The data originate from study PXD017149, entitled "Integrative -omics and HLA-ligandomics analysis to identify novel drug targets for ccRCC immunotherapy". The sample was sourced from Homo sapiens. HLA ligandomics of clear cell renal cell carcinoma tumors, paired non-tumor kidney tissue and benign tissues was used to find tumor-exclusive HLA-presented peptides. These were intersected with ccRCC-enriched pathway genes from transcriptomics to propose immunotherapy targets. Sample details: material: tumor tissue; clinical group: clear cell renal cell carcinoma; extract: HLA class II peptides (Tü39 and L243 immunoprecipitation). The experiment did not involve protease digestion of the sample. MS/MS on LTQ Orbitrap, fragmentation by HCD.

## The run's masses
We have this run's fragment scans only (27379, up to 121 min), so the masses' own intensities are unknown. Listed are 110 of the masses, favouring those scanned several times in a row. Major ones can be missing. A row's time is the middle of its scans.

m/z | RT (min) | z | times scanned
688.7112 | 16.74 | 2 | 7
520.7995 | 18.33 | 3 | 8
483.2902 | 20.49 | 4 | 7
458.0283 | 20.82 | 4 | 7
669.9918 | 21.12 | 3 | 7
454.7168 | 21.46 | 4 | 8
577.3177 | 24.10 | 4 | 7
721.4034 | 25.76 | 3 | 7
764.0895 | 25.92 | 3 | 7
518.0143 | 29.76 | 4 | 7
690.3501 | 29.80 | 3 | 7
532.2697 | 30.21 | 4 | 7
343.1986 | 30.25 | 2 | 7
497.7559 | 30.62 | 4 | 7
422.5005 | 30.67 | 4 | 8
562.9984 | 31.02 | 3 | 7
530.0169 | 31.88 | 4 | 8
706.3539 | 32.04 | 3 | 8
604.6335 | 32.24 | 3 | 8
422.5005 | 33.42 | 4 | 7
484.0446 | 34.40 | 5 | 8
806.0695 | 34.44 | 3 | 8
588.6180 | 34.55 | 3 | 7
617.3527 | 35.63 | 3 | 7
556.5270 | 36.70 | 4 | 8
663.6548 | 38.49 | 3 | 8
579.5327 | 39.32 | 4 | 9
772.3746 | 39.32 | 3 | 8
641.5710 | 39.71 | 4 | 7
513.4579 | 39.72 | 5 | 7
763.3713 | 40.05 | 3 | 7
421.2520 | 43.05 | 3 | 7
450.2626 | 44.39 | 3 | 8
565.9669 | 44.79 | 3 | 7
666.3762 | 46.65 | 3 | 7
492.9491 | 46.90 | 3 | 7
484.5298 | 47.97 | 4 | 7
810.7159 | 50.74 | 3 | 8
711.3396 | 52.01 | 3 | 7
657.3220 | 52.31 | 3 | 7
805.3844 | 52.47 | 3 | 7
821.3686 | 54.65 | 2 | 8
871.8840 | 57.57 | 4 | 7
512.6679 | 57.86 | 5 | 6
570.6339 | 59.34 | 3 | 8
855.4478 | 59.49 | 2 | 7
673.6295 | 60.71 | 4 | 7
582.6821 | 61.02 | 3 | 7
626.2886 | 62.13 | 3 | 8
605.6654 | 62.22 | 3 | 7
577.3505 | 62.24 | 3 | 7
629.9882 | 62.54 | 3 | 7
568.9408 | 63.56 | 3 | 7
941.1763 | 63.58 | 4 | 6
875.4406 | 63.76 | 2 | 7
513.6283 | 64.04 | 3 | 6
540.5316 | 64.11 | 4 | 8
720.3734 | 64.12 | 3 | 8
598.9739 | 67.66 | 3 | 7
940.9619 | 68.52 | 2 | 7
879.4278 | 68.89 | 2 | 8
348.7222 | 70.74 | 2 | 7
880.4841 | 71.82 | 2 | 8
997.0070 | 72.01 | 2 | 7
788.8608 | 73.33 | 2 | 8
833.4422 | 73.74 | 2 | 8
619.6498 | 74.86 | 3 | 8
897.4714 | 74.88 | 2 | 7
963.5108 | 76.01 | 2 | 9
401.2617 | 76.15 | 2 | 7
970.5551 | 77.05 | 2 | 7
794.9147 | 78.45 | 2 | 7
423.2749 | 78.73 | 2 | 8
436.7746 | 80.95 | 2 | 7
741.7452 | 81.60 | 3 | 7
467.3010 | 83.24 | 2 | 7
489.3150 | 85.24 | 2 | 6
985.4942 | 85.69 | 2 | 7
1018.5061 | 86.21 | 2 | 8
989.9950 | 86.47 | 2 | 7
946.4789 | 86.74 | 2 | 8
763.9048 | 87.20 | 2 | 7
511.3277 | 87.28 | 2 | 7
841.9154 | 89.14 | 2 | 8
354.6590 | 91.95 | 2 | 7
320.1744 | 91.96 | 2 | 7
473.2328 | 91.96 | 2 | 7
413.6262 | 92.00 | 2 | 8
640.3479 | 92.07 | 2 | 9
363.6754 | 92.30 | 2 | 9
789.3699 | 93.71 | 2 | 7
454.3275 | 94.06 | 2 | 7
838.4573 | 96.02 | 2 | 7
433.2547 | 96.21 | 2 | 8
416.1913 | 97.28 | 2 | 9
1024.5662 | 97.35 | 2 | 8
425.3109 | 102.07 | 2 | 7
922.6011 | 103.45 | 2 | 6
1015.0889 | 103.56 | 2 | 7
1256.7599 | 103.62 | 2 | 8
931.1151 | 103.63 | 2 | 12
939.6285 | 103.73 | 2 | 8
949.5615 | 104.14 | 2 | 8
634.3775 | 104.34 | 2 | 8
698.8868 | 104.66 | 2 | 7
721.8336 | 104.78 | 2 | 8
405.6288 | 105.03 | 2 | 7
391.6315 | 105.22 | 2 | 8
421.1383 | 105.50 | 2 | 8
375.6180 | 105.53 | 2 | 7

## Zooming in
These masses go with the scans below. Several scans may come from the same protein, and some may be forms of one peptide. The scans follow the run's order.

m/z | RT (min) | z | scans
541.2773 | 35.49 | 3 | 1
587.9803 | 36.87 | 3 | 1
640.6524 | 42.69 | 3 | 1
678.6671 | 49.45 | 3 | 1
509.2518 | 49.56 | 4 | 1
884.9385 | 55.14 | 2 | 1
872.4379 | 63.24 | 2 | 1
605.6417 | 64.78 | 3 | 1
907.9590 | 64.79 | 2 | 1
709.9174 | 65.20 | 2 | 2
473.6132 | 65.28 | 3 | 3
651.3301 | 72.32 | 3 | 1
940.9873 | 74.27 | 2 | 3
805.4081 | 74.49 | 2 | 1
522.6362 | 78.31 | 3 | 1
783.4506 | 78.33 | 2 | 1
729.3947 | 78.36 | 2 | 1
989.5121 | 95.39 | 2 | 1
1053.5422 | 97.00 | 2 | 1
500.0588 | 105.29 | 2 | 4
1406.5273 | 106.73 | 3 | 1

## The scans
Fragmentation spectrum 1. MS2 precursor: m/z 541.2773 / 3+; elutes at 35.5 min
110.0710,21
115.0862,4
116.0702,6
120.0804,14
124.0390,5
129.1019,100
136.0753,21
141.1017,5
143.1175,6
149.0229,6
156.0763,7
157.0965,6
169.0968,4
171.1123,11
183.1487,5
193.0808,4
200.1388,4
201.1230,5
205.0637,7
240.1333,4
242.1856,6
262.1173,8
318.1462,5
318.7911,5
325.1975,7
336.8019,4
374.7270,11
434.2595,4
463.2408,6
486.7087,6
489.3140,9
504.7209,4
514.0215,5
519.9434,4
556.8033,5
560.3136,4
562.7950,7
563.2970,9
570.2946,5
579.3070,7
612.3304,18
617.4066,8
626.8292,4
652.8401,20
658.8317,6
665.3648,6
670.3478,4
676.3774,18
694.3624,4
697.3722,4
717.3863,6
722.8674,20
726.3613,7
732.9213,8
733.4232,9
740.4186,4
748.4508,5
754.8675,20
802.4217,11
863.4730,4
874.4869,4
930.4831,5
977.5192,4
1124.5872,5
Interpreted peaks: 110.0710 immonium H; 722.8674 y(13)-64^2+; 652.8401 y(11)^2+; 754.8675 y(13)^2+; 120.0804 immonium F; 171.1123 b(2); 802.4217 y(7); 579.3070 y(10)^2+; 726.3613 y(12)^2+; 143.1175 a(2); 658.8317 b(11)^2+; 665.3648 y(6); 318.1462 b(3); 930.4831 y(8); 519.9434 precursor-64^3+; 434.2595 y(4); 694.3624 y(12)-64^2+; 193.0808 y(2)
Top candidate: LGM[+15.9949]FNIQHCKKLSS (prob. 0.99)
From: Alpha-1-antitrypsin (SERPINA1, P01009)
Further peaks fit a co-eluting peptide: GVIKVFNDMKVRKS, charge 3, m/z 540.98; its peaks: 157.0965 b(2); 489.3140 y(4); 617.4066 y(5); 748.4508 y(6); 863.4730 y(7); 977.5192 y(8); 1124.5872 y(9)

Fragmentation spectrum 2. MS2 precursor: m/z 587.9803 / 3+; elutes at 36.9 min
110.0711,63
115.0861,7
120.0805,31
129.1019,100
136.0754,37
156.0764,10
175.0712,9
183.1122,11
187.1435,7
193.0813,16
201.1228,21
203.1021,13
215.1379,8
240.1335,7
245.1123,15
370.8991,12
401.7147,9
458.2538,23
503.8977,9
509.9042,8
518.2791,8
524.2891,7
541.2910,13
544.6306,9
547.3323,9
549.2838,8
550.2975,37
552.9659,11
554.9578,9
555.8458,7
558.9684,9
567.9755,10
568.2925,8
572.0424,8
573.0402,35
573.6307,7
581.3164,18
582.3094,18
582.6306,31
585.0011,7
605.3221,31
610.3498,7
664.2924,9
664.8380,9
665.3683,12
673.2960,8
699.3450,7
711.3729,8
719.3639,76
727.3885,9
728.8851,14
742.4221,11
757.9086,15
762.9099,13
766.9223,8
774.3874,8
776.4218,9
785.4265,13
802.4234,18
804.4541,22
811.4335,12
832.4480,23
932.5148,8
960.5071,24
Compared with scan 1, this peptide measures about 140.11 Da heavier. Shared peaks include scan 1's y(2), y(6) and y(7). Moved by the same mass, divided by the ion's charge: scan 1's b(3) to 458.2538 (b(4) here), b(11)^2+ to 728.8851 (b(12)^2+ here).
Interpreted peaks: 719.3639 b(6); 110.0711 immonium H; 120.0805 immonium F; 605.3221 b(5); 960.5071 b(8); 458.2538 b(4); 832.4480 b(7); 804.4541 a(7); 802.4234 y(7); 193.0813 y(2); 728.8851 b(12)^2+; 785.4265 b(13)^2+; 665.3683 y(6); 401.7147 y(7)^2+; 664.8380 b(11)^2+; 776.4218 b(13)-18^2+; 175.0712 y(2)-18; 549.2838 b(9)^2+; 932.5148 a(8)
Top candidate: RLGMFNIQHCKKLSS (prob. 0.99)
From: Alpha-1-antitrypsin (SERPINA1, P01009)

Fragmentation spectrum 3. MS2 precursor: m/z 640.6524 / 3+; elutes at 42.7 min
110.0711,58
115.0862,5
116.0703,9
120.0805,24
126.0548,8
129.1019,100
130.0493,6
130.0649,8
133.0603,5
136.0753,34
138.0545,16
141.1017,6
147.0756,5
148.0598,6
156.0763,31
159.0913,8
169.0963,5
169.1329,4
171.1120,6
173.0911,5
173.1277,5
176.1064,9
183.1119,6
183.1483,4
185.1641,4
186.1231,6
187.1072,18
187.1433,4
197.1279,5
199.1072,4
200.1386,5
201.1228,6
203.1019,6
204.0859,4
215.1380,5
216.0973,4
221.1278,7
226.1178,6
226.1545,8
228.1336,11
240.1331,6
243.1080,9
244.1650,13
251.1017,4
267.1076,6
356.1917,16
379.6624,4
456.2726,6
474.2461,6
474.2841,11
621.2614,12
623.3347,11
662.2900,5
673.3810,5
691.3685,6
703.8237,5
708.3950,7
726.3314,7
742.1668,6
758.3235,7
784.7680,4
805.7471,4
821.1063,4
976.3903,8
Interpreted peaks: 110.0711 immonium H; 136.0753 immonium Y; 156.0763 y(1); 356.1917 b(3); 621.2614 y(5); 228.1336 b(2); 976.3903 y(8); 758.3235 y(6); 726.3314 y(12)^2+; 267.1076 y(2)-17; 662.2900 y(11)^2+; 200.1386 a(2); 379.6624 y(6)^2+
Top candidate: INQIKAYISMHSYSQH (prob. 0.99)
From: Carboxypeptidase B2 (CPB2, Q96IY4)

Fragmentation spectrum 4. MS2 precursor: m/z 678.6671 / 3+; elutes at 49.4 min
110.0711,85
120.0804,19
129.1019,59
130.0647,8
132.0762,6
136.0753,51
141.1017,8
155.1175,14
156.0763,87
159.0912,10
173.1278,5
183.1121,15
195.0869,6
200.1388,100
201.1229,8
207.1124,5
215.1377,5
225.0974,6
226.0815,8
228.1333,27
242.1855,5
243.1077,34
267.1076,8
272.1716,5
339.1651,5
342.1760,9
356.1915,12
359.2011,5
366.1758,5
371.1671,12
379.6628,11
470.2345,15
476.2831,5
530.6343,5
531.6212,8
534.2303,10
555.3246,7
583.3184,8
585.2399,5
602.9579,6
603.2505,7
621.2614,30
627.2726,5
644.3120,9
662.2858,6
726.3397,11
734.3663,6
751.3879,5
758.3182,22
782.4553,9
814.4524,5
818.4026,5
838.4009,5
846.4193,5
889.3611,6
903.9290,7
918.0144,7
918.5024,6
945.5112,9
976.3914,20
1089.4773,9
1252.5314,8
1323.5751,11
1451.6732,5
Compared with scan 3, the neutral mass is about 114.04 Da heavier. Shared peaks include that scan's y(1), y(5), y(6), y(6)^2+, y(8), y(11)^2+ and y(12)^2+. Moved by the same mass: that scan's b(2) to 342.1760 (b(3) here), b(3) to 470.2345 (b(4) here).
Interpreted peaks: 200.1388 a(2); 156.0763 y(1); 110.0711 immonium H; 136.0753 immonium Y; 243.1077 internal-NQ; 621.2614 y(5); 228.1333 b(2); 758.3182 y(6); 976.3914 y(8); 183.1121 internal-IS-18; 470.2345 b(4); 356.1915 internal-INQ; 371.1671 y(3); 1323.5751 y(11); 379.6628 y(6)^2+; 726.3397 y(12)^2+; 534.2303 y(4); 945.5112 b(8); 1089.4773 y(9); 342.1760 b(3); 782.4553 b(7); 201.1229 internal-IS; 583.3184 b(5); 267.1076 y(2)-17; 1252.5314 y(10); 555.3246 a(5); 603.2505 y(5)-18; 903.9290 y(15)^2+; 602.9579 y(15)^3+; 225.0974 internal-HS; 662.2858 y(11)^2+; 889.3611 y(7); 1451.6732 y(12); 838.4009 y(14)-17^2+; 476.2831 internal-IKAY; 173.1278 internal-IS-28; 242.1855 internal-IK
Top candidate: NINQIKAYISMHSYSQH (prob. 0.98)
From: Carboxypeptidase B2 (CPB2, Q96IY4)

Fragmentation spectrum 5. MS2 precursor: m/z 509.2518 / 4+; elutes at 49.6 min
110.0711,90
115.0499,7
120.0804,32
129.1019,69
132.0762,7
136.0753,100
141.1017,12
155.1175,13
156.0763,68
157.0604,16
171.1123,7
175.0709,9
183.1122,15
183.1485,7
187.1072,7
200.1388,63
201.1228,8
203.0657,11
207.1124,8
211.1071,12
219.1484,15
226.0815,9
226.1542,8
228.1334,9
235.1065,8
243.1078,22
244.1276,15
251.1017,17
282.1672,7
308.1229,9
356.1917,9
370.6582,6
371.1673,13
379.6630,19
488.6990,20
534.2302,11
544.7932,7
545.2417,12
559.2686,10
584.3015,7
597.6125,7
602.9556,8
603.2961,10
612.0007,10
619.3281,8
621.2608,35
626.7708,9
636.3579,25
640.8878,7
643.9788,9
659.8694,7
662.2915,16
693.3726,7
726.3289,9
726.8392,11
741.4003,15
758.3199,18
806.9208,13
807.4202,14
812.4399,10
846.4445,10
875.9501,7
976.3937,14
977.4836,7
The same neutral mass as scan 4, in a different charge state and at about the same time. The peaks in common include that scan's y(3), y(4), y(5), y(6), y(6)^2+, y(8), y(11)^2+ and y(15)^3+.
Interpreted peaks: 136.0753 immonium Y; 110.0711 immonium H; 156.0763 y(1); 200.1388 a(2); 621.2608 y(5); 243.1078 internal-NQ; 488.6990 y(8)^2+; 379.6630 y(6)^2+; 758.3199 y(6); 251.1017 internal-SY; 662.2915 y(11)^2+; 183.1122 internal-IS-18; 976.3937 y(8); 371.1673 y(3); 545.2417 y(9)^2+; 211.1071 b(2)-17; 534.2302 y(4); 228.1334 b(2); 626.7708 y(10)^2+; 356.1917 internal-INQ; 235.1065 internal-AY; 201.1228 internal-IS; 207.1124 internal-AY-28; 602.9556 y(15)^3+; 370.6582 y(6)-18^2+
Top candidate: NINQIKAYISMHSYSQH (prob. 0.98)
From: Carboxypeptidase B2 (CPB2, Q96IY4)

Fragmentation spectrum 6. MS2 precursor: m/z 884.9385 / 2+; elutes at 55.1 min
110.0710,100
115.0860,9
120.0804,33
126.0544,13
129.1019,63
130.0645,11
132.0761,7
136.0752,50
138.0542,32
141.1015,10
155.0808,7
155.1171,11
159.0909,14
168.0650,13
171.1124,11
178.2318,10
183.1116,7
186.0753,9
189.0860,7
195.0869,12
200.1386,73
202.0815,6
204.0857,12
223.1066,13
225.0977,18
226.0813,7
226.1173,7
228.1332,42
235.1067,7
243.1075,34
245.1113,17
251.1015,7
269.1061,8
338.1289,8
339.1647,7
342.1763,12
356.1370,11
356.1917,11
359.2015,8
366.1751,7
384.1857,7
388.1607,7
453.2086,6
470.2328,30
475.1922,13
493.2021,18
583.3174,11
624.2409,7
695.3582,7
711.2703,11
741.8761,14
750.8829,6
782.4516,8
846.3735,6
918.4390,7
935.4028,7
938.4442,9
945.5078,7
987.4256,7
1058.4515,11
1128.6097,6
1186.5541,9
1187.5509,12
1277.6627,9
Relative to scan 5, the neutral mass is about 265.12 Da lighter. Recurring here: that scan's b(2). Moved by the same mass: scan 5's y(6) to 493.2021 (y(4) here), y(8) to 711.2703 (y(6) here).
Interpreted peaks: 110.0710 immonium H; 200.1386 a(2); 136.0752 immonium Y; 228.1332 b(2); 243.1075 internal-NQ; 470.2328 b(4); 493.2021 y(4); 225.0977 internal-HS; 741.8761 b(13)-18^2+; 475.1922 y(4)-18; 1187.5509 y(10) 13C; 342.1763 b(3); 356.1370 internal-SMH; 583.3174 b(5); 356.1917 internal-INQ; 1058.4515 y(9); 711.2703 y(6); 1186.5541 y(10); 269.1061 internal-MH; 782.4516 b(7); 338.1289 y(3)-18; 987.4256 y(8); 251.1015 y(2)-18; 235.1067 internal-AY; 388.1607 internal-HSY; 945.5078 b(8); 624.2409 y(5); 750.8829 b(13)^2+; 1128.6097 b(10)-17; 453.2086 b(4)-17
Top candidate: NINQIKAYISMHSYS (prob. 0.99)
From: Carboxypeptidase B2 (CPB2, Q96IY4)

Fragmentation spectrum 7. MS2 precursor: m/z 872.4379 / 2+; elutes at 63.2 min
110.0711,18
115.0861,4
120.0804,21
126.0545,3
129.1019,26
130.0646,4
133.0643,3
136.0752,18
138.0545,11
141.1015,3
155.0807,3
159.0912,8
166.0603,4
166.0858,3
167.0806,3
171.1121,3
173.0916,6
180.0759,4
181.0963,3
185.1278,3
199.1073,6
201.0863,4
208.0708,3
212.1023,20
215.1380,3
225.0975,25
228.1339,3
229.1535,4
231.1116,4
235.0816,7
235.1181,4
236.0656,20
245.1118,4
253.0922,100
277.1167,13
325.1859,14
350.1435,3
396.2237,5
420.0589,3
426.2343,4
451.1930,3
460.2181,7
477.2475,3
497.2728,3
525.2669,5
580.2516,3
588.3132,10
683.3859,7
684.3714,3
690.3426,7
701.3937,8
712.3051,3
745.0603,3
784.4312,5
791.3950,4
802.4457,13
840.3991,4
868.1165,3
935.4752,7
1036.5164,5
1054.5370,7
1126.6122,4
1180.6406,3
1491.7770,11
Interpreted peaks: 253.0922 b(2); 225.0975 a(2); 120.0804 immonium F; 212.1023 internal-PN; 110.0711 immonium H; 325.1859 internal-PNL; 277.1167 y(2)-18; 1491.7770 y(13); 588.3132 internal-PTFNK; 701.3937 internal-PTFNKI; 235.0816 b(2)-18; 690.3426 y(6); 1054.5370 b(9); 460.2181 internal-PTFN; 935.4752 b(8)-18; 173.0916 internal-AE-28; 199.1073 internal-PT; 396.2237 internal-PNLA; 525.2669 internal-PNLAE; 1036.5164 b(9)-18; 201.0863 internal-AE; 426.2343 internal-ITPN; 791.3950 y(7); 840.3991 b(7); 235.1181 internal-HP; 215.1380 internal-IT; 451.1930 b(4); 171.1121 internal-PT-28; 712.3051 b(6); 166.0858 y(1); 580.2516 b(5)-18; 228.1339 internal-NL; 350.1435 b(3); 477.2475 b(8)^2+; 185.1278 internal-LA; 181.0963 internal-PT-18
Top candidate: DHPTFNKITPNLAEF (prob. 0.99)
From: Alpha-1-antitrypsin (SERPINA1, P01009)

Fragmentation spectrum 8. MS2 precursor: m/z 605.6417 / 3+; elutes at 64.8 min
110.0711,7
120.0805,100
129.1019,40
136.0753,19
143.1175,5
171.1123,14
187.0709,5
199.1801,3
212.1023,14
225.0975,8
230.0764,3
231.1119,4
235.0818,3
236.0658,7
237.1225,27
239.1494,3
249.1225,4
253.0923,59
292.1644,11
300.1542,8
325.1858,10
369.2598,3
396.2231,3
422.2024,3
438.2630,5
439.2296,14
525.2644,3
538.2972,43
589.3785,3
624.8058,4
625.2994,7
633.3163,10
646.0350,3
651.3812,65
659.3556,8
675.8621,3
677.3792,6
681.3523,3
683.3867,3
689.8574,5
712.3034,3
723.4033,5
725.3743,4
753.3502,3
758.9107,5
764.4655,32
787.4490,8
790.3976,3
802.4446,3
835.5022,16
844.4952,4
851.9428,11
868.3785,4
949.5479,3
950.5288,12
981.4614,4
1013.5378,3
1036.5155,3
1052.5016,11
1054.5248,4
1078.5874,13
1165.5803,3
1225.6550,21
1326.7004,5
Compared with scan 7, the neutral mass is about 71.04 Da heavier. Recurring here: scan 7's b(2), b(6) and b(9). Shifted by that mass: scan 7's y(1) to 237.1225 (y(2) here).
Interpreted peaks: 120.0805 immonium F; 253.0923 b(2); 237.1225 y(2); 325.1858 internal-PNL; 633.3163 b(11)^2+; 225.0975 a(2); 110.0711 immonium H; 689.8574 b(12)^2+; 1054.5248 b(9); 725.3743 b(13)^2+; 624.8058 b(11)-17^2+; 525.2644 internal-PNLAE; 712.3034 b(6); 1036.5155 b(9)-18; 396.2231 internal-PNLA; 235.0818 b(2)-18
Top candidate: DHPTFNKITPNLAEFA (prob. 0.90)
From: Alpha-1-antitrypsin (SERPINA1, P01009)

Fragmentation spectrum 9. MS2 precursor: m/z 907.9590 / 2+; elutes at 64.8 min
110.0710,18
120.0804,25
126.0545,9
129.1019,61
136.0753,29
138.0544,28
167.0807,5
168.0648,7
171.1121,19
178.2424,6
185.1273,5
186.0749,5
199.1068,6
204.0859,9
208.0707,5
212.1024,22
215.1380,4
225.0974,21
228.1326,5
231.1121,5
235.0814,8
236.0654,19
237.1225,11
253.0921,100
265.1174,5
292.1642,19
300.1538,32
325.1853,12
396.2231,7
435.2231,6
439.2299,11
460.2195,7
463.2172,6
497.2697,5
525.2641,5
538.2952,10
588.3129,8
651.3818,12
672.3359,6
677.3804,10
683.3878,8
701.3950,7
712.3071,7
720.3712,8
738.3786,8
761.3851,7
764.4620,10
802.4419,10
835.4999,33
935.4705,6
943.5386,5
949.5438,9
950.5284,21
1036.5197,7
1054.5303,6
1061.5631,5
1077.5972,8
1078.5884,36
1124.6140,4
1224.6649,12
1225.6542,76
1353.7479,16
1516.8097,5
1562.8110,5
The same neutral mass as scan 8, at another charge and at about the same time. Recurring here: scan 8's b(2), b(6), b(9) and y(2).
Interpreted peaks: 253.0921 b(2); 120.0804 immonium F; 225.0974 a(2); 110.0710 immonium H; 325.1853 internal-PNL; 237.1225 y(2); 235.0814 b(2)-18; 588.3129 internal-PTFNK; 1036.5197 b(9)-18; 712.3071 b(6); 460.2195 internal-PTFN; 701.3950 internal-PTFNKI; 396.2231 internal-PNLA; 761.3851 y(7); 1054.5303 b(9); 935.4705 b(8)-18; 672.3359 internal-PNLAEF; 1562.8110 y(14); 525.2641 internal-PNLAE
Top candidate: DHPTFNKITPNLAEFA (prob. 0.90)
From: Alpha-1-antitrypsin (SERPINA1, P01009)

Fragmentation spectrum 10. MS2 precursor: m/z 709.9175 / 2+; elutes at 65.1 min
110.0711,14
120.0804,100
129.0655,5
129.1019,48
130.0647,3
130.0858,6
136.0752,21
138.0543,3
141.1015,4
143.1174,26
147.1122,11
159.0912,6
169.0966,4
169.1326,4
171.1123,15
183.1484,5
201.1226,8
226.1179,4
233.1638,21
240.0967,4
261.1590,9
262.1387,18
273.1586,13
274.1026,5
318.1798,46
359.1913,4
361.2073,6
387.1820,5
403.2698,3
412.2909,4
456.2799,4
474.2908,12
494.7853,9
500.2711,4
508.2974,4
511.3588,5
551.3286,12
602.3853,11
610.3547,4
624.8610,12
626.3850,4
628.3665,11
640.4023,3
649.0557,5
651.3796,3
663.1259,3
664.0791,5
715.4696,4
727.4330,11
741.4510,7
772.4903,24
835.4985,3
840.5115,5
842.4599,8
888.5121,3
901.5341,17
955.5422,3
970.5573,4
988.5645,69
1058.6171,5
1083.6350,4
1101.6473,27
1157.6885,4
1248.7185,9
Interpreted peaks: 120.0804 immonium F; 988.5645 y(9); 129.1019 y(1)-18; 318.1798 b(3); 1101.6473 y(10); 143.1174 a(2); 772.4903 y(7); 233.1638 internal-LF-28; 262.1387 y(2); 901.5341 y(8); 171.1123 b(2); 624.8610 y(11)^2+; 474.2908 y(4); 551.3286 y(10)^2+; 147.1122 y(1); 602.3853 y(5); 494.7853 y(9)^2+; 1248.7185 y(11); 261.1590 internal-LF; 201.1226 internal-LS; 361.2073 y(3); 130.0858 y(1)-17; 274.1026 internal-SEG; 1058.6171 b(10); 412.2909 internal-GLKL; 715.4696 y(6); 970.5573 y(9)-18; 1083.6350 y(10)-18; 456.2799 y(4)-18; 1157.6885 b(11)
Top candidate: GLFLSEGLKLVDK (prob. 0.99)
From: Alpha-1-antitrypsin (SERPINA1, P01009)

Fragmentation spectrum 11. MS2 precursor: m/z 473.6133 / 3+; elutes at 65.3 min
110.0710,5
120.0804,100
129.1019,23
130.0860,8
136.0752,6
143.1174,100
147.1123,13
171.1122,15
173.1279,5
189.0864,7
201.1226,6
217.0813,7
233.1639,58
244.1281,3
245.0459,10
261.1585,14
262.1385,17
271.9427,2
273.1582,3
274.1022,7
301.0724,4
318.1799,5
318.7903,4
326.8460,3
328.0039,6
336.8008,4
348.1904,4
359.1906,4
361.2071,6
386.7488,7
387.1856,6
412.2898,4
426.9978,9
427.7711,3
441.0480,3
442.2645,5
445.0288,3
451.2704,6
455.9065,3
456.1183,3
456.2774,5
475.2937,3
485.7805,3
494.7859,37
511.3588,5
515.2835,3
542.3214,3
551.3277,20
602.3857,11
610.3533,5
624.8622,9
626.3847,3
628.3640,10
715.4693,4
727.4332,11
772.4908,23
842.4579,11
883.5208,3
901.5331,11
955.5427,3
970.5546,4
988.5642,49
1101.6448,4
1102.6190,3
Same neutral mass as scan 10, at another charge and at about the same time. Recurring here: that scan's y(6), y(7), y(8), y(9), y(9)^2+, y(10), y(10)^2+ and y(11)^2+.
Interpreted peaks: 143.1174 a(2); 120.0804 immonium F; 233.1639 internal-LF-28; 988.5642 y(9); 494.7859 y(9)^2+; 772.4908 y(7); 129.1019 y(1)-18; 551.3277 y(10)^2+; 262.1385 y(2); 171.1122 b(2); 261.1585 internal-LF; 147.1123 y(1); 901.5331 y(8); 602.3857 y(5); 624.8622 y(11)^2+; 130.0860 y(1)-17; 274.1022 internal-SEG; 189.0864 internal-SE-28; 217.0813 internal-SE; 386.7488 y(7)^2+; 387.1856 internal-LSEG; 361.2071 y(3); 451.2704 y(8)^2+; 201.1226 internal-LS; 456.2774 y(4)-18; 442.2645 y(8)-18^2+; 173.1279 internal-LS-28; 318.1799 b(3); 970.5546 y(9)-18; 715.4693 y(6); 412.2898 internal-GLKL; 348.1904 internal-FLS; 1101.6448 y(10); 542.3214 y(10)-18^2+; 883.5208 y(8)-18; 244.1281 y(2)-18; 485.7805 y(9)-18^2+
Top candidate: GLFLSEGLKLVDK (prob. 0.99)
From: Alpha-1-antitrypsin (SERPINA1, P01009)

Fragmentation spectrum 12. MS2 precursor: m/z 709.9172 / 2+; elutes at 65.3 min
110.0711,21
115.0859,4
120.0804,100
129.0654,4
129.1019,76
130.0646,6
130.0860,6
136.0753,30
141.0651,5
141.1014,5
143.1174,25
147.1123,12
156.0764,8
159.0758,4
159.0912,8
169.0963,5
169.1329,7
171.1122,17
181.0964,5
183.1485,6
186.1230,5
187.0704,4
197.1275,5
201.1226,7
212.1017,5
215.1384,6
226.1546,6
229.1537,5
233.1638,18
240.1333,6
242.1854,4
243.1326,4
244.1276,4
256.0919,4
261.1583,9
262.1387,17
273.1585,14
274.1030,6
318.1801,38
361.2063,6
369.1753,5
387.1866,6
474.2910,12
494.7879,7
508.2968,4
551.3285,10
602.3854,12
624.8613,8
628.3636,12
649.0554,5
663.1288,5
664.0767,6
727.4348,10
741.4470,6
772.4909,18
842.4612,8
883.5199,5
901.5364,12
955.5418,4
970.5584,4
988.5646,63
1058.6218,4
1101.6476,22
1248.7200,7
The same precursor as scan 10 and at about the same time. Shared peaks include scan 10's y(7), y(8), y(9), y(9)^2+, y(10), y(10)^2+, y(11) and y(11)^2+.
Interpreted peaks: 120.0804 immonium F; 129.1019 y(1)-18; 988.5646 y(9); 318.1801 b(3); 143.1174 a(2); 1101.6476 y(10); 772.4909 y(7); 233.1638 internal-LF-28; 262.1387 y(2); 171.1122 b(2); 474.2910 y(4); 901.5364 y(8); 602.3854 y(5); 147.1123 y(1); 551.3285 y(10)^2+; 261.1583 internal-LF; 624.8613 y(11)^2+; 1248.7200 y(11); 494.7879 y(9)^2+; 201.1226 internal-LS; 274.1030 internal-SEG; 361.2063 y(3); 130.0860 y(1)-17; 387.1866 internal-LSEG; 883.5199 y(8)-18; 187.0704 internal-EG; 256.0919 internal-SEG-18; 970.5584 y(9)-18; 242.1854 internal-LK; 159.0758 internal-EG-28; 244.1276 y(2)-18; 1058.6218 b(10)
Top candidate: GLFLSEGLKLVDK (prob. 0.99)
From: Alpha-1-antitrypsin (SERPINA1, P01009)

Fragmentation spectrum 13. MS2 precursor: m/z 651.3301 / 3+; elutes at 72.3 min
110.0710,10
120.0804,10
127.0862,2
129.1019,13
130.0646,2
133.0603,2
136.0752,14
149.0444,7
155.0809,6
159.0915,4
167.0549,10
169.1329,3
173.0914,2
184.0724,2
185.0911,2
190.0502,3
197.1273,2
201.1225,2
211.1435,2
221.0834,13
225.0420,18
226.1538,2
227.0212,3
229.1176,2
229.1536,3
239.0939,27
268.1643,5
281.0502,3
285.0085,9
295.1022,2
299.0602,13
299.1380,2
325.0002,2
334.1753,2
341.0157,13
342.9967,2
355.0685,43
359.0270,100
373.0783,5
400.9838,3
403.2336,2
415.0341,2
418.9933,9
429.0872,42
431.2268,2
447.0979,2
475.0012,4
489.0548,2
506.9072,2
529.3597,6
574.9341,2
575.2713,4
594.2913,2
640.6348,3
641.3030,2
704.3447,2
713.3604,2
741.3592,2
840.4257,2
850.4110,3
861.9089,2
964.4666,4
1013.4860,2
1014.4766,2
Interpreted peaks: 136.0752 immonium Y; 110.0710 immonium H; 120.0804 immonium F; 850.4110 y(8); 169.1329 a(2); 229.1176 y(2)-17; 840.4257 b(7); 713.3604 y(7); 197.1273 b(2); 226.1538 a(3); 1013.4860 y(9)
Top candidate: VPGLYYFVYHASHTANL (prob. 0.90)
From: Complement C1q subcomponent subunit C (C1QC, P02747)

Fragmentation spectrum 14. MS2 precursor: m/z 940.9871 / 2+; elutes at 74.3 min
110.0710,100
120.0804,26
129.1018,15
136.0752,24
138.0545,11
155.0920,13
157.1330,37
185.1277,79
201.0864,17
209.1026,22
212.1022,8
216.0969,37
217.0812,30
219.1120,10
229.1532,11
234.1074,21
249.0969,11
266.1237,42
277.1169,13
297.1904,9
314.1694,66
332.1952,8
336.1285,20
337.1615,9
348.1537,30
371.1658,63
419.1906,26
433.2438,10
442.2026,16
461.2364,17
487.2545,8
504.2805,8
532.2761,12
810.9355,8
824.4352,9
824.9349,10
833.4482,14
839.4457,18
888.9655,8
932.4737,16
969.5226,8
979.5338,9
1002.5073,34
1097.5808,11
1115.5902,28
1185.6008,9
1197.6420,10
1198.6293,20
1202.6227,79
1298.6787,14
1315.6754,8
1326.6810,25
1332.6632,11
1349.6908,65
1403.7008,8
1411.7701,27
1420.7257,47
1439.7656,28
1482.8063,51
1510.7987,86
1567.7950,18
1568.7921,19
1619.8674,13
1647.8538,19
Interpreted peaks: 110.0710 immonium H; 1510.7987 b(13); 185.1277 b(2); 1202.6227 y(10); 314.1694 b(3); 1349.6908 y(11); 371.1658 y(3); 1482.8063 a(13); 1420.7257 y(12); 266.1237 internal-HQ; 216.0969 y(2)-18; 157.1330 a(2); 1002.5073 y(8); 348.1537 internal-AEF; 217.0812 y(2)-17; 1115.5902 y(9); 1439.7656 b(12); 1411.7701 a(12); 419.1906 internal-AEFA; 120.0804 immonium F; 1326.6810 b(11); 136.0752 immonium Y; 209.1026 internal-AH; 234.1074 y(2); 1198.6293 b(10); 1568.7921 y(13) 13C; 1647.8538 b(14); 1567.7950 y(13); 839.4457 y(7); 461.2364 b(4); 201.0864 internal-AE; 932.4737 precursor-17^2+; 442.2026 y(4); 1298.6787 a(11); 277.1169 internal-EF; 1619.8674 a(14); 532.2761 b(5); 1332.6632 y(11)-17; 1097.5808 y(9)-18; 433.2438 a(4); 219.1120 internal-FA; 824.9349 b(14)^2+ 13C; 1185.6008 y(10)-17; 824.4352 b(14)^2+; 337.1615 internal-AHQ; 504.2805 a(5); 1403.7008 y(12)-17
Top candidate: LAEFAFSLYRQLAHQS (prob. 0.99)
From: Alpha-1-antitrypsin (SERPINA1, P01009)

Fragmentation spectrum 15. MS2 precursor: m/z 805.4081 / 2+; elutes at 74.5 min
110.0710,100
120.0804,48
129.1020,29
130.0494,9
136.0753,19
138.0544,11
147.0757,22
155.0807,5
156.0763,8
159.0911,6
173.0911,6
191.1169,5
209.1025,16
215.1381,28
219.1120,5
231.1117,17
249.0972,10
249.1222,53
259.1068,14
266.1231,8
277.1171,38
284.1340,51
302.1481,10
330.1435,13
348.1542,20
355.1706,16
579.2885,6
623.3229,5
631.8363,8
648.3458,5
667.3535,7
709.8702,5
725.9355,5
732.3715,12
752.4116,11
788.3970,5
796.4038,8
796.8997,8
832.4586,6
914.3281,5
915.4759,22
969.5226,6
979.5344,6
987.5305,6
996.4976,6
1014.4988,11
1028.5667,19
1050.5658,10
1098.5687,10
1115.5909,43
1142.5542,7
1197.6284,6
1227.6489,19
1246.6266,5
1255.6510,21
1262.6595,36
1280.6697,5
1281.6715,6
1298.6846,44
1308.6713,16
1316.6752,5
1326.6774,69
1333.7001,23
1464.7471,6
Interpreted peaks: 110.0710 immonium H; 1326.6774 b(11); 249.1222 a(2); 284.1340 y(2); 120.0804 immonium F; 1298.6846 a(11); 1115.5909 y(9); 277.1171 b(2); 1262.6595 y(10); 1333.7001 y(11); 147.0757 y(1); 915.4759 y(7); 1255.6510 b(10); 348.1542 b(3); 136.0753 immonium Y; 1227.6489 a(10); 1028.5667 y(8); 209.1025 internal-AH; 355.1706 y(3); 1308.6713 b(11)-18; 259.1068 b(2)-18; 330.1435 b(3)-18; 732.3715 b(12)^2+; 752.4116 y(6); 1014.4988 b(8); 1098.5687 y(9)-17; 130.0494 y(1)-17; 796.8997 precursor-17^2+; 266.1231 y(2)-18; 796.4038 precursor-18^2+; 631.8363 y(10)^2+; 1142.5542 b(9); 667.3535 y(11)^2+; 996.4976 b(8)-18; 579.2885 y(5)-17; 191.1169 internal-FA-28; 1316.6752 y(11)-17; 219.1120 internal-FA; 623.3229 y(10)-17^2+
Top candidate: EFAFSLYRQLAHQ (prob. 0.99)
From: Alpha-1-antitrypsin (SERPINA1, P01009)

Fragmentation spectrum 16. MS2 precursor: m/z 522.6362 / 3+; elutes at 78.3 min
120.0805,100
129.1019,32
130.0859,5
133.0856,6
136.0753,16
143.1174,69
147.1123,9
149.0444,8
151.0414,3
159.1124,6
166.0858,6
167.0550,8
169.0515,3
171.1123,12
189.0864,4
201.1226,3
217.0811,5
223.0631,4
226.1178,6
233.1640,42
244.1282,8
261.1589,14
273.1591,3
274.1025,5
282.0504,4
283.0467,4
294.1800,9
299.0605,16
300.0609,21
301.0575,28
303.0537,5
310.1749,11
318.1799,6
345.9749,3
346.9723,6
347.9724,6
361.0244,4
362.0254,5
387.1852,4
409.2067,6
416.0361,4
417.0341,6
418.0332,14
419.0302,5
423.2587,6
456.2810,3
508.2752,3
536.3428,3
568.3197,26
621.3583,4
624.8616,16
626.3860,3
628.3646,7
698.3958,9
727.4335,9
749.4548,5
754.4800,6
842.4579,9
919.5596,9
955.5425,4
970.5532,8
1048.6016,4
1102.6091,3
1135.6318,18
Compared with scan 10, the neutral mass is about 147.07 Da heavier. The peaks in common include that scan's b(2) and b(3). Shifted by that mass: that scan's y(1) to 294.1800 (y(2) here), y(2) to 409.2067 (y(3) here), y(3) to 508.2752 (y(4) here), y(4) to 621.3583 (y(5) here), y(5) to 749.4548 (y(6) here).
Interpreted peaks: 120.0805 immonium F; 143.1174 a(2); 233.1640 internal-LF-28; 568.3197 y(10)^2+; 1135.6318 y(10); 624.8616 y(11)^2+; 261.1589 internal-LF; 171.1123 b(2); 698.3958 y(12)^2+; 919.5596 y(8); 294.1800 y(2); 244.1282 internal-DK; 423.2587 y(7)-17^2+; 409.2067 y(3); 166.0858 y(1); 318.1799 b(3); 217.0811 internal-SE; 274.1025 internal-SEG; 749.4548 y(6); 621.3583 y(5); 1048.6016 y(9); 189.0864 internal-SE-28; 387.1852 internal-LSEG; 201.1226 internal-LS; 508.2752 y(4); 456.2810 internal-KLVD
Top candidate: GLFLSEGLKLVDKF (prob. 0.99)
From: Alpha-1-antitrypsin (SERPINA1, P01009)

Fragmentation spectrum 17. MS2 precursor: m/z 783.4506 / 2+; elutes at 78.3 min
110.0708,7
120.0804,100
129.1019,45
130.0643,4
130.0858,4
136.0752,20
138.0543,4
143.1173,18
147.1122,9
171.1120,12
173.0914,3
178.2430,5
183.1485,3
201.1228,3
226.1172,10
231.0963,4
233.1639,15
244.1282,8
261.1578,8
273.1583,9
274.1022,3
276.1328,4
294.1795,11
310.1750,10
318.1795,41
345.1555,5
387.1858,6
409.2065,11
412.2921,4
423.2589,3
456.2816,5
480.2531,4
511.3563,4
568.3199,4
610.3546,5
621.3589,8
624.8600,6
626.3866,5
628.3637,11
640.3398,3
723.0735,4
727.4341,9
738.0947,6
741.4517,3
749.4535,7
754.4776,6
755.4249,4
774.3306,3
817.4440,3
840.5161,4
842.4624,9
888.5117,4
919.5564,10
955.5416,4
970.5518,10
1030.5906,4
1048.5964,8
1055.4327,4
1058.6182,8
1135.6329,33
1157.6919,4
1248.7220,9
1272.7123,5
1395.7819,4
The same neutral mass as scan 16, in a different charge state and at about the same time. Recurring here: that scan's y(3), y(5), y(6), y(8), y(9), y(10), y(10)^2+ and y(11)^2+.
Interpreted peaks: 120.0804 immonium F; 318.1795 b(3); 1135.6329 y(10); 143.1173 a(2); 233.1639 internal-LF-28; 171.1120 b(2); 294.1795 y(2); 409.2065 y(3); 919.5564 y(8); 1248.7220 y(11); 261.1578 internal-LF; 244.1282 internal-DK; 1048.5964 y(9); 1058.6182 b(10); 621.3589 y(5); 749.4535 y(6); 624.8600 y(11)^2+; 387.1858 internal-LSEG; 1272.7123 b(12); 456.2816 internal-KLVD; 412.2921 internal-GLKL; 568.3199 y(10)^2+; 1157.6919 b(11); 1395.7819 y(12); 1030.5906 y(9)-18; 817.4440 b(8); 201.1228 internal-LS; 274.1022 internal-SEG; 423.2589 y(7)-17^2+
Top candidate: GLFLSEGLKLVDKF (prob. 0.99)
From: Alpha-1-antitrypsin (SERPINA1, P01009)

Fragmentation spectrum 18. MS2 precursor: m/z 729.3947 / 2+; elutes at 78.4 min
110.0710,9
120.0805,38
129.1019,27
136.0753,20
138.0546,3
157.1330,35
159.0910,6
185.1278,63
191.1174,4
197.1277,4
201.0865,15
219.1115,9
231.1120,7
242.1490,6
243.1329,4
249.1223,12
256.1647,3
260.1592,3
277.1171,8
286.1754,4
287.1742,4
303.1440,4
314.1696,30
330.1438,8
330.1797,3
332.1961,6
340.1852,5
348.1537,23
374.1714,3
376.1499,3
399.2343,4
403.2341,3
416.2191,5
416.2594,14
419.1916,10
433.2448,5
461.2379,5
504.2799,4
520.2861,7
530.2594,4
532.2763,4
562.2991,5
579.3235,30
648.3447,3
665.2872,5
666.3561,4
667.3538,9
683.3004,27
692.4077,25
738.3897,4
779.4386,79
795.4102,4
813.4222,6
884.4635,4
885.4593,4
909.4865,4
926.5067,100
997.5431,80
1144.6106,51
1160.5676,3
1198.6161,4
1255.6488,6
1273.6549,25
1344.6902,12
Compared with scan 14, the neutral mass is about 423.18 Da lighter. Shared peaks include scan 14's b(2), b(3), b(4), b(5) and b(10). Moved by the same mass: that scan's y(7) to 416.2594 (y(3) here), y(8) to 579.3235 (y(4) here), y(9) to 692.4077 (y(5) here), y(10) to 779.4386 (y(6) here), y(11) to 926.5067 (y(7) here).
Interpreted peaks: 926.5067 y(7); 997.5431 y(8); 779.4386 y(6); 185.1278 b(2); 1144.6106 y(9); 120.0805 immonium F; 157.1330 a(2); 314.1696 b(3); 579.3235 y(4); 1273.6549 y(10); 692.4077 y(5); 348.1537 internal-AEF; 136.0753 immonium Y; 201.0865 internal-AE; 416.2594 y(3); 249.1223 internal-EF-28; 1344.6902 y(11); 419.1916 internal-AEFA; 219.1115 internal-FA; 330.1438 internal-AEF-18; 277.1171 internal-EF; 520.2861 internal-SLYR; 242.1490 y(2)-18; 1255.6488 y(10)-18; 562.2991 y(4)-17; 461.2379 b(4); 433.2448 a(4); 399.2343 y(3)-17; 909.4865 y(7)-17; 504.2799 a(5); 191.1174 internal-FA-28; 243.1329 y(2)-17; 286.1754 a(3); 1198.6161 b(10); 532.2763 b(5); 260.1592 y(2)
Top candidate: LAEFAFSLYRQL (prob. 0.99)
From: Alpha-1-antitrypsin (SERPINA1, P01009)

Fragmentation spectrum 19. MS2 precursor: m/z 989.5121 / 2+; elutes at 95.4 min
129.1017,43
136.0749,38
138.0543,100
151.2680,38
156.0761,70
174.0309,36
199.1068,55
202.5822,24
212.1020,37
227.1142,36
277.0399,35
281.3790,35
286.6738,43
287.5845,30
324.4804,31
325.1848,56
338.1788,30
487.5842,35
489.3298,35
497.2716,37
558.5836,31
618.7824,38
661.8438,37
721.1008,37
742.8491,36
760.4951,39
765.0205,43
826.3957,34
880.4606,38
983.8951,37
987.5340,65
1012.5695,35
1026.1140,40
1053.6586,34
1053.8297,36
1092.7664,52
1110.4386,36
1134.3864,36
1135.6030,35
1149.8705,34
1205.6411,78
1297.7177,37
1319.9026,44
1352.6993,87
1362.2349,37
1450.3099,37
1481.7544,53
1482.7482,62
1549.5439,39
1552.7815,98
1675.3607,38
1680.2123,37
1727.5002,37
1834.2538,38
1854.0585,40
Interpreted peaks: 1552.7815 y(13); 1352.6993 y(11); 1205.6411 y(10); 156.0761 y(1); 987.5340 y(8); 1482.7482 y(12) 13C; 325.1848 internal-PNL; 199.1068 b(2); 1481.7544 y(12); 136.0749 immonium Y; 497.2716 b(5); 227.1142 y(2); 826.3957 b(8)-18
Top candidate: TPNLAEFAFSLYRQLAH (prob. 0.99)
From: Alpha-1-antitrypsin (SERPINA1, P01009)

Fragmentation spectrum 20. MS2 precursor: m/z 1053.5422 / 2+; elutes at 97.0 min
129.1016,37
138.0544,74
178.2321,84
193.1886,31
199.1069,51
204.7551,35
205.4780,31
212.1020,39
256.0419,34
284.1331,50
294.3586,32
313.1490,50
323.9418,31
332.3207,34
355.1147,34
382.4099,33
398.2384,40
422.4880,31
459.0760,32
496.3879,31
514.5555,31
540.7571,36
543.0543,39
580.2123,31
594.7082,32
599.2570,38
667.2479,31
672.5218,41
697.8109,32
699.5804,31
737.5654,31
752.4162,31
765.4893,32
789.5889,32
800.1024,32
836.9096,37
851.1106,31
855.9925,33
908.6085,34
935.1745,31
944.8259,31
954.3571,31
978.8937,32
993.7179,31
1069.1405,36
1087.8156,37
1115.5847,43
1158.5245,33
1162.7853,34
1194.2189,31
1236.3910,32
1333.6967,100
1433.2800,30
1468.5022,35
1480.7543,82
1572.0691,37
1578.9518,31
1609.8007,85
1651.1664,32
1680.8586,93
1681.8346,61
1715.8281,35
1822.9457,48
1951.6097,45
Against scan 19, the neutral mass is about 128.06 Da heavier. The peaks in common include scan 19's b(2). Shifted by that mass: scan 19's y(1) to 284.1331 (y(2) here), y(8) to 1115.5847 (y(9) here), y(10) to 1333.6967 (y(11) here), y(11) to 1480.7543 (y(12) here), y(12) to 1609.8007 (y(13) here).
Interpreted peaks: 1333.6967 y(11); 1680.8586 y(14); 1609.8007 y(13); 1480.7543 y(12); 199.1069 b(2); 313.1490 b(3); 284.1331 y(2); 1822.9457 b(16); 1115.5847 y(9); 752.4162 y(6)
Top candidate: TPNLAEFAFSLYRQLAHQ (prob. 0.99)
From: Alpha-1-antitrypsin (SERPINA1, P01009)

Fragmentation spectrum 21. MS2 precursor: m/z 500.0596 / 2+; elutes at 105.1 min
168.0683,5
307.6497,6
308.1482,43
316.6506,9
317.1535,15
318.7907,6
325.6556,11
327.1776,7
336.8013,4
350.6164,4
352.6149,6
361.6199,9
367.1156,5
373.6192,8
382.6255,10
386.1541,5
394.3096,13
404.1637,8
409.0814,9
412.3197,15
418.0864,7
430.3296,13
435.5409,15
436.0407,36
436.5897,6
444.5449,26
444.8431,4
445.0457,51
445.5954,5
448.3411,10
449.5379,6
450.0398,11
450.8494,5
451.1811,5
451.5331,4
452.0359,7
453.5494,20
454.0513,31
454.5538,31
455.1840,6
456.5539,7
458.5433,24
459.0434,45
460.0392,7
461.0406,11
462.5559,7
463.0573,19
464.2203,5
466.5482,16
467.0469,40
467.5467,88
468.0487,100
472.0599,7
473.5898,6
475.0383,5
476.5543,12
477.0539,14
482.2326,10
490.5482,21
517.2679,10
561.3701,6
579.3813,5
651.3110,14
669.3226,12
Interpreted peaks: -
Top candidate: unassigned

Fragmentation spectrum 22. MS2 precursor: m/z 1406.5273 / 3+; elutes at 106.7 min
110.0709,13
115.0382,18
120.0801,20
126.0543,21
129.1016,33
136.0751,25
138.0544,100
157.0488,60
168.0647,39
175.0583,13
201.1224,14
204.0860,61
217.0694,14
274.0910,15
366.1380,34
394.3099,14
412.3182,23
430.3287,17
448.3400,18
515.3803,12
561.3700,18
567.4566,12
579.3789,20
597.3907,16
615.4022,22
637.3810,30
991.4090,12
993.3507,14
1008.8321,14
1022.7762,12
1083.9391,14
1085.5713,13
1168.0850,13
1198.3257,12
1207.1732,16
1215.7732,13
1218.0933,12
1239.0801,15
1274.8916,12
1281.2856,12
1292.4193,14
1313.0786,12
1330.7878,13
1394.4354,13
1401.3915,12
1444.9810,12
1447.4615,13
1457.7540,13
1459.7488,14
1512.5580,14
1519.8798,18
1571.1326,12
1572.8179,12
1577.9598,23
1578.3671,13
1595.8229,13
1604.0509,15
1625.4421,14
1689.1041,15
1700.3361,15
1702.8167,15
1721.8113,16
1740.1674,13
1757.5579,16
Interpreted peaks: -
Top candidate: unassigned

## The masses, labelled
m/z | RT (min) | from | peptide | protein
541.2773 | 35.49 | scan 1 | LGM[+15.9949]FNIQHCKKLSS | SERPINA1
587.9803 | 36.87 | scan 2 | RLGMFNIQHCKKLSS | SERPINA1
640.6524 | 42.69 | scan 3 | INQIKAYISMHSYSQH | CPB2
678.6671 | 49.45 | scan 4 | NINQIKAYISMHSYSQH | CPB2
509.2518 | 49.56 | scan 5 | NINQIKAYISMHSYSQH | CPB2
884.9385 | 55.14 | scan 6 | NINQIKAYISMHSYS | CPB2
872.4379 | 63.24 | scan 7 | DHPTFNKITPNLAEF | SERPINA1
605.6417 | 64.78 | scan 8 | DHPTFNKITPNLAEFA | SERPINA1
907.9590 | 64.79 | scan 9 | DHPTFNKITPNLAEFA | SERPINA1
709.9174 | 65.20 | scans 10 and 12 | GLFLSEGLKLVDK | SERPINA1
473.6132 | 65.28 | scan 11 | GLFLSEGLKLVDK | SERPINA1
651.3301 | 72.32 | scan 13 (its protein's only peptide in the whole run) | VPGLYYFVYHASHTANL | C1QC (rests on one peptide)
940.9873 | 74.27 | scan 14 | LAEFAFSLYRQLAHQS | SERPINA1
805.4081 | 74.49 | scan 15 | EFAFSLYRQLAHQ | SERPINA1
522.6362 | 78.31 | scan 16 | GLFLSEGLKLVDKF | SERPINA1
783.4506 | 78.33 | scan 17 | GLFLSEGLKLVDKF | SERPINA1
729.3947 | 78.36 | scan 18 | LAEFAFSLYRQL | SERPINA1
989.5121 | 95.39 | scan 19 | TPNLAEFAFSLYRQLAH | SERPINA1
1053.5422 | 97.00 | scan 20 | TPNLAEFAFSLYRQLAHQ | SERPINA1
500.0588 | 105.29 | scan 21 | unlabelled | -
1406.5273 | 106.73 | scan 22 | unlabelled | -

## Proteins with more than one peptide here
- Scans 1, 2, 7, 8, 9, 10, 11, 12, 14, 15, 16, 17, 18, 19 and 20: 11 peptides of Alpha-1-antitrypsin (SERPINA1, P01009). These scans cover residues 43-69, 141-154 and 247-261 of its 418 residues.
- Scans 3, 4, 5 and 6: 3 peptides of Carboxypeptidase B2 (CPB2, Q96IY4). These scans cover residues 299-315 of its 423 residues.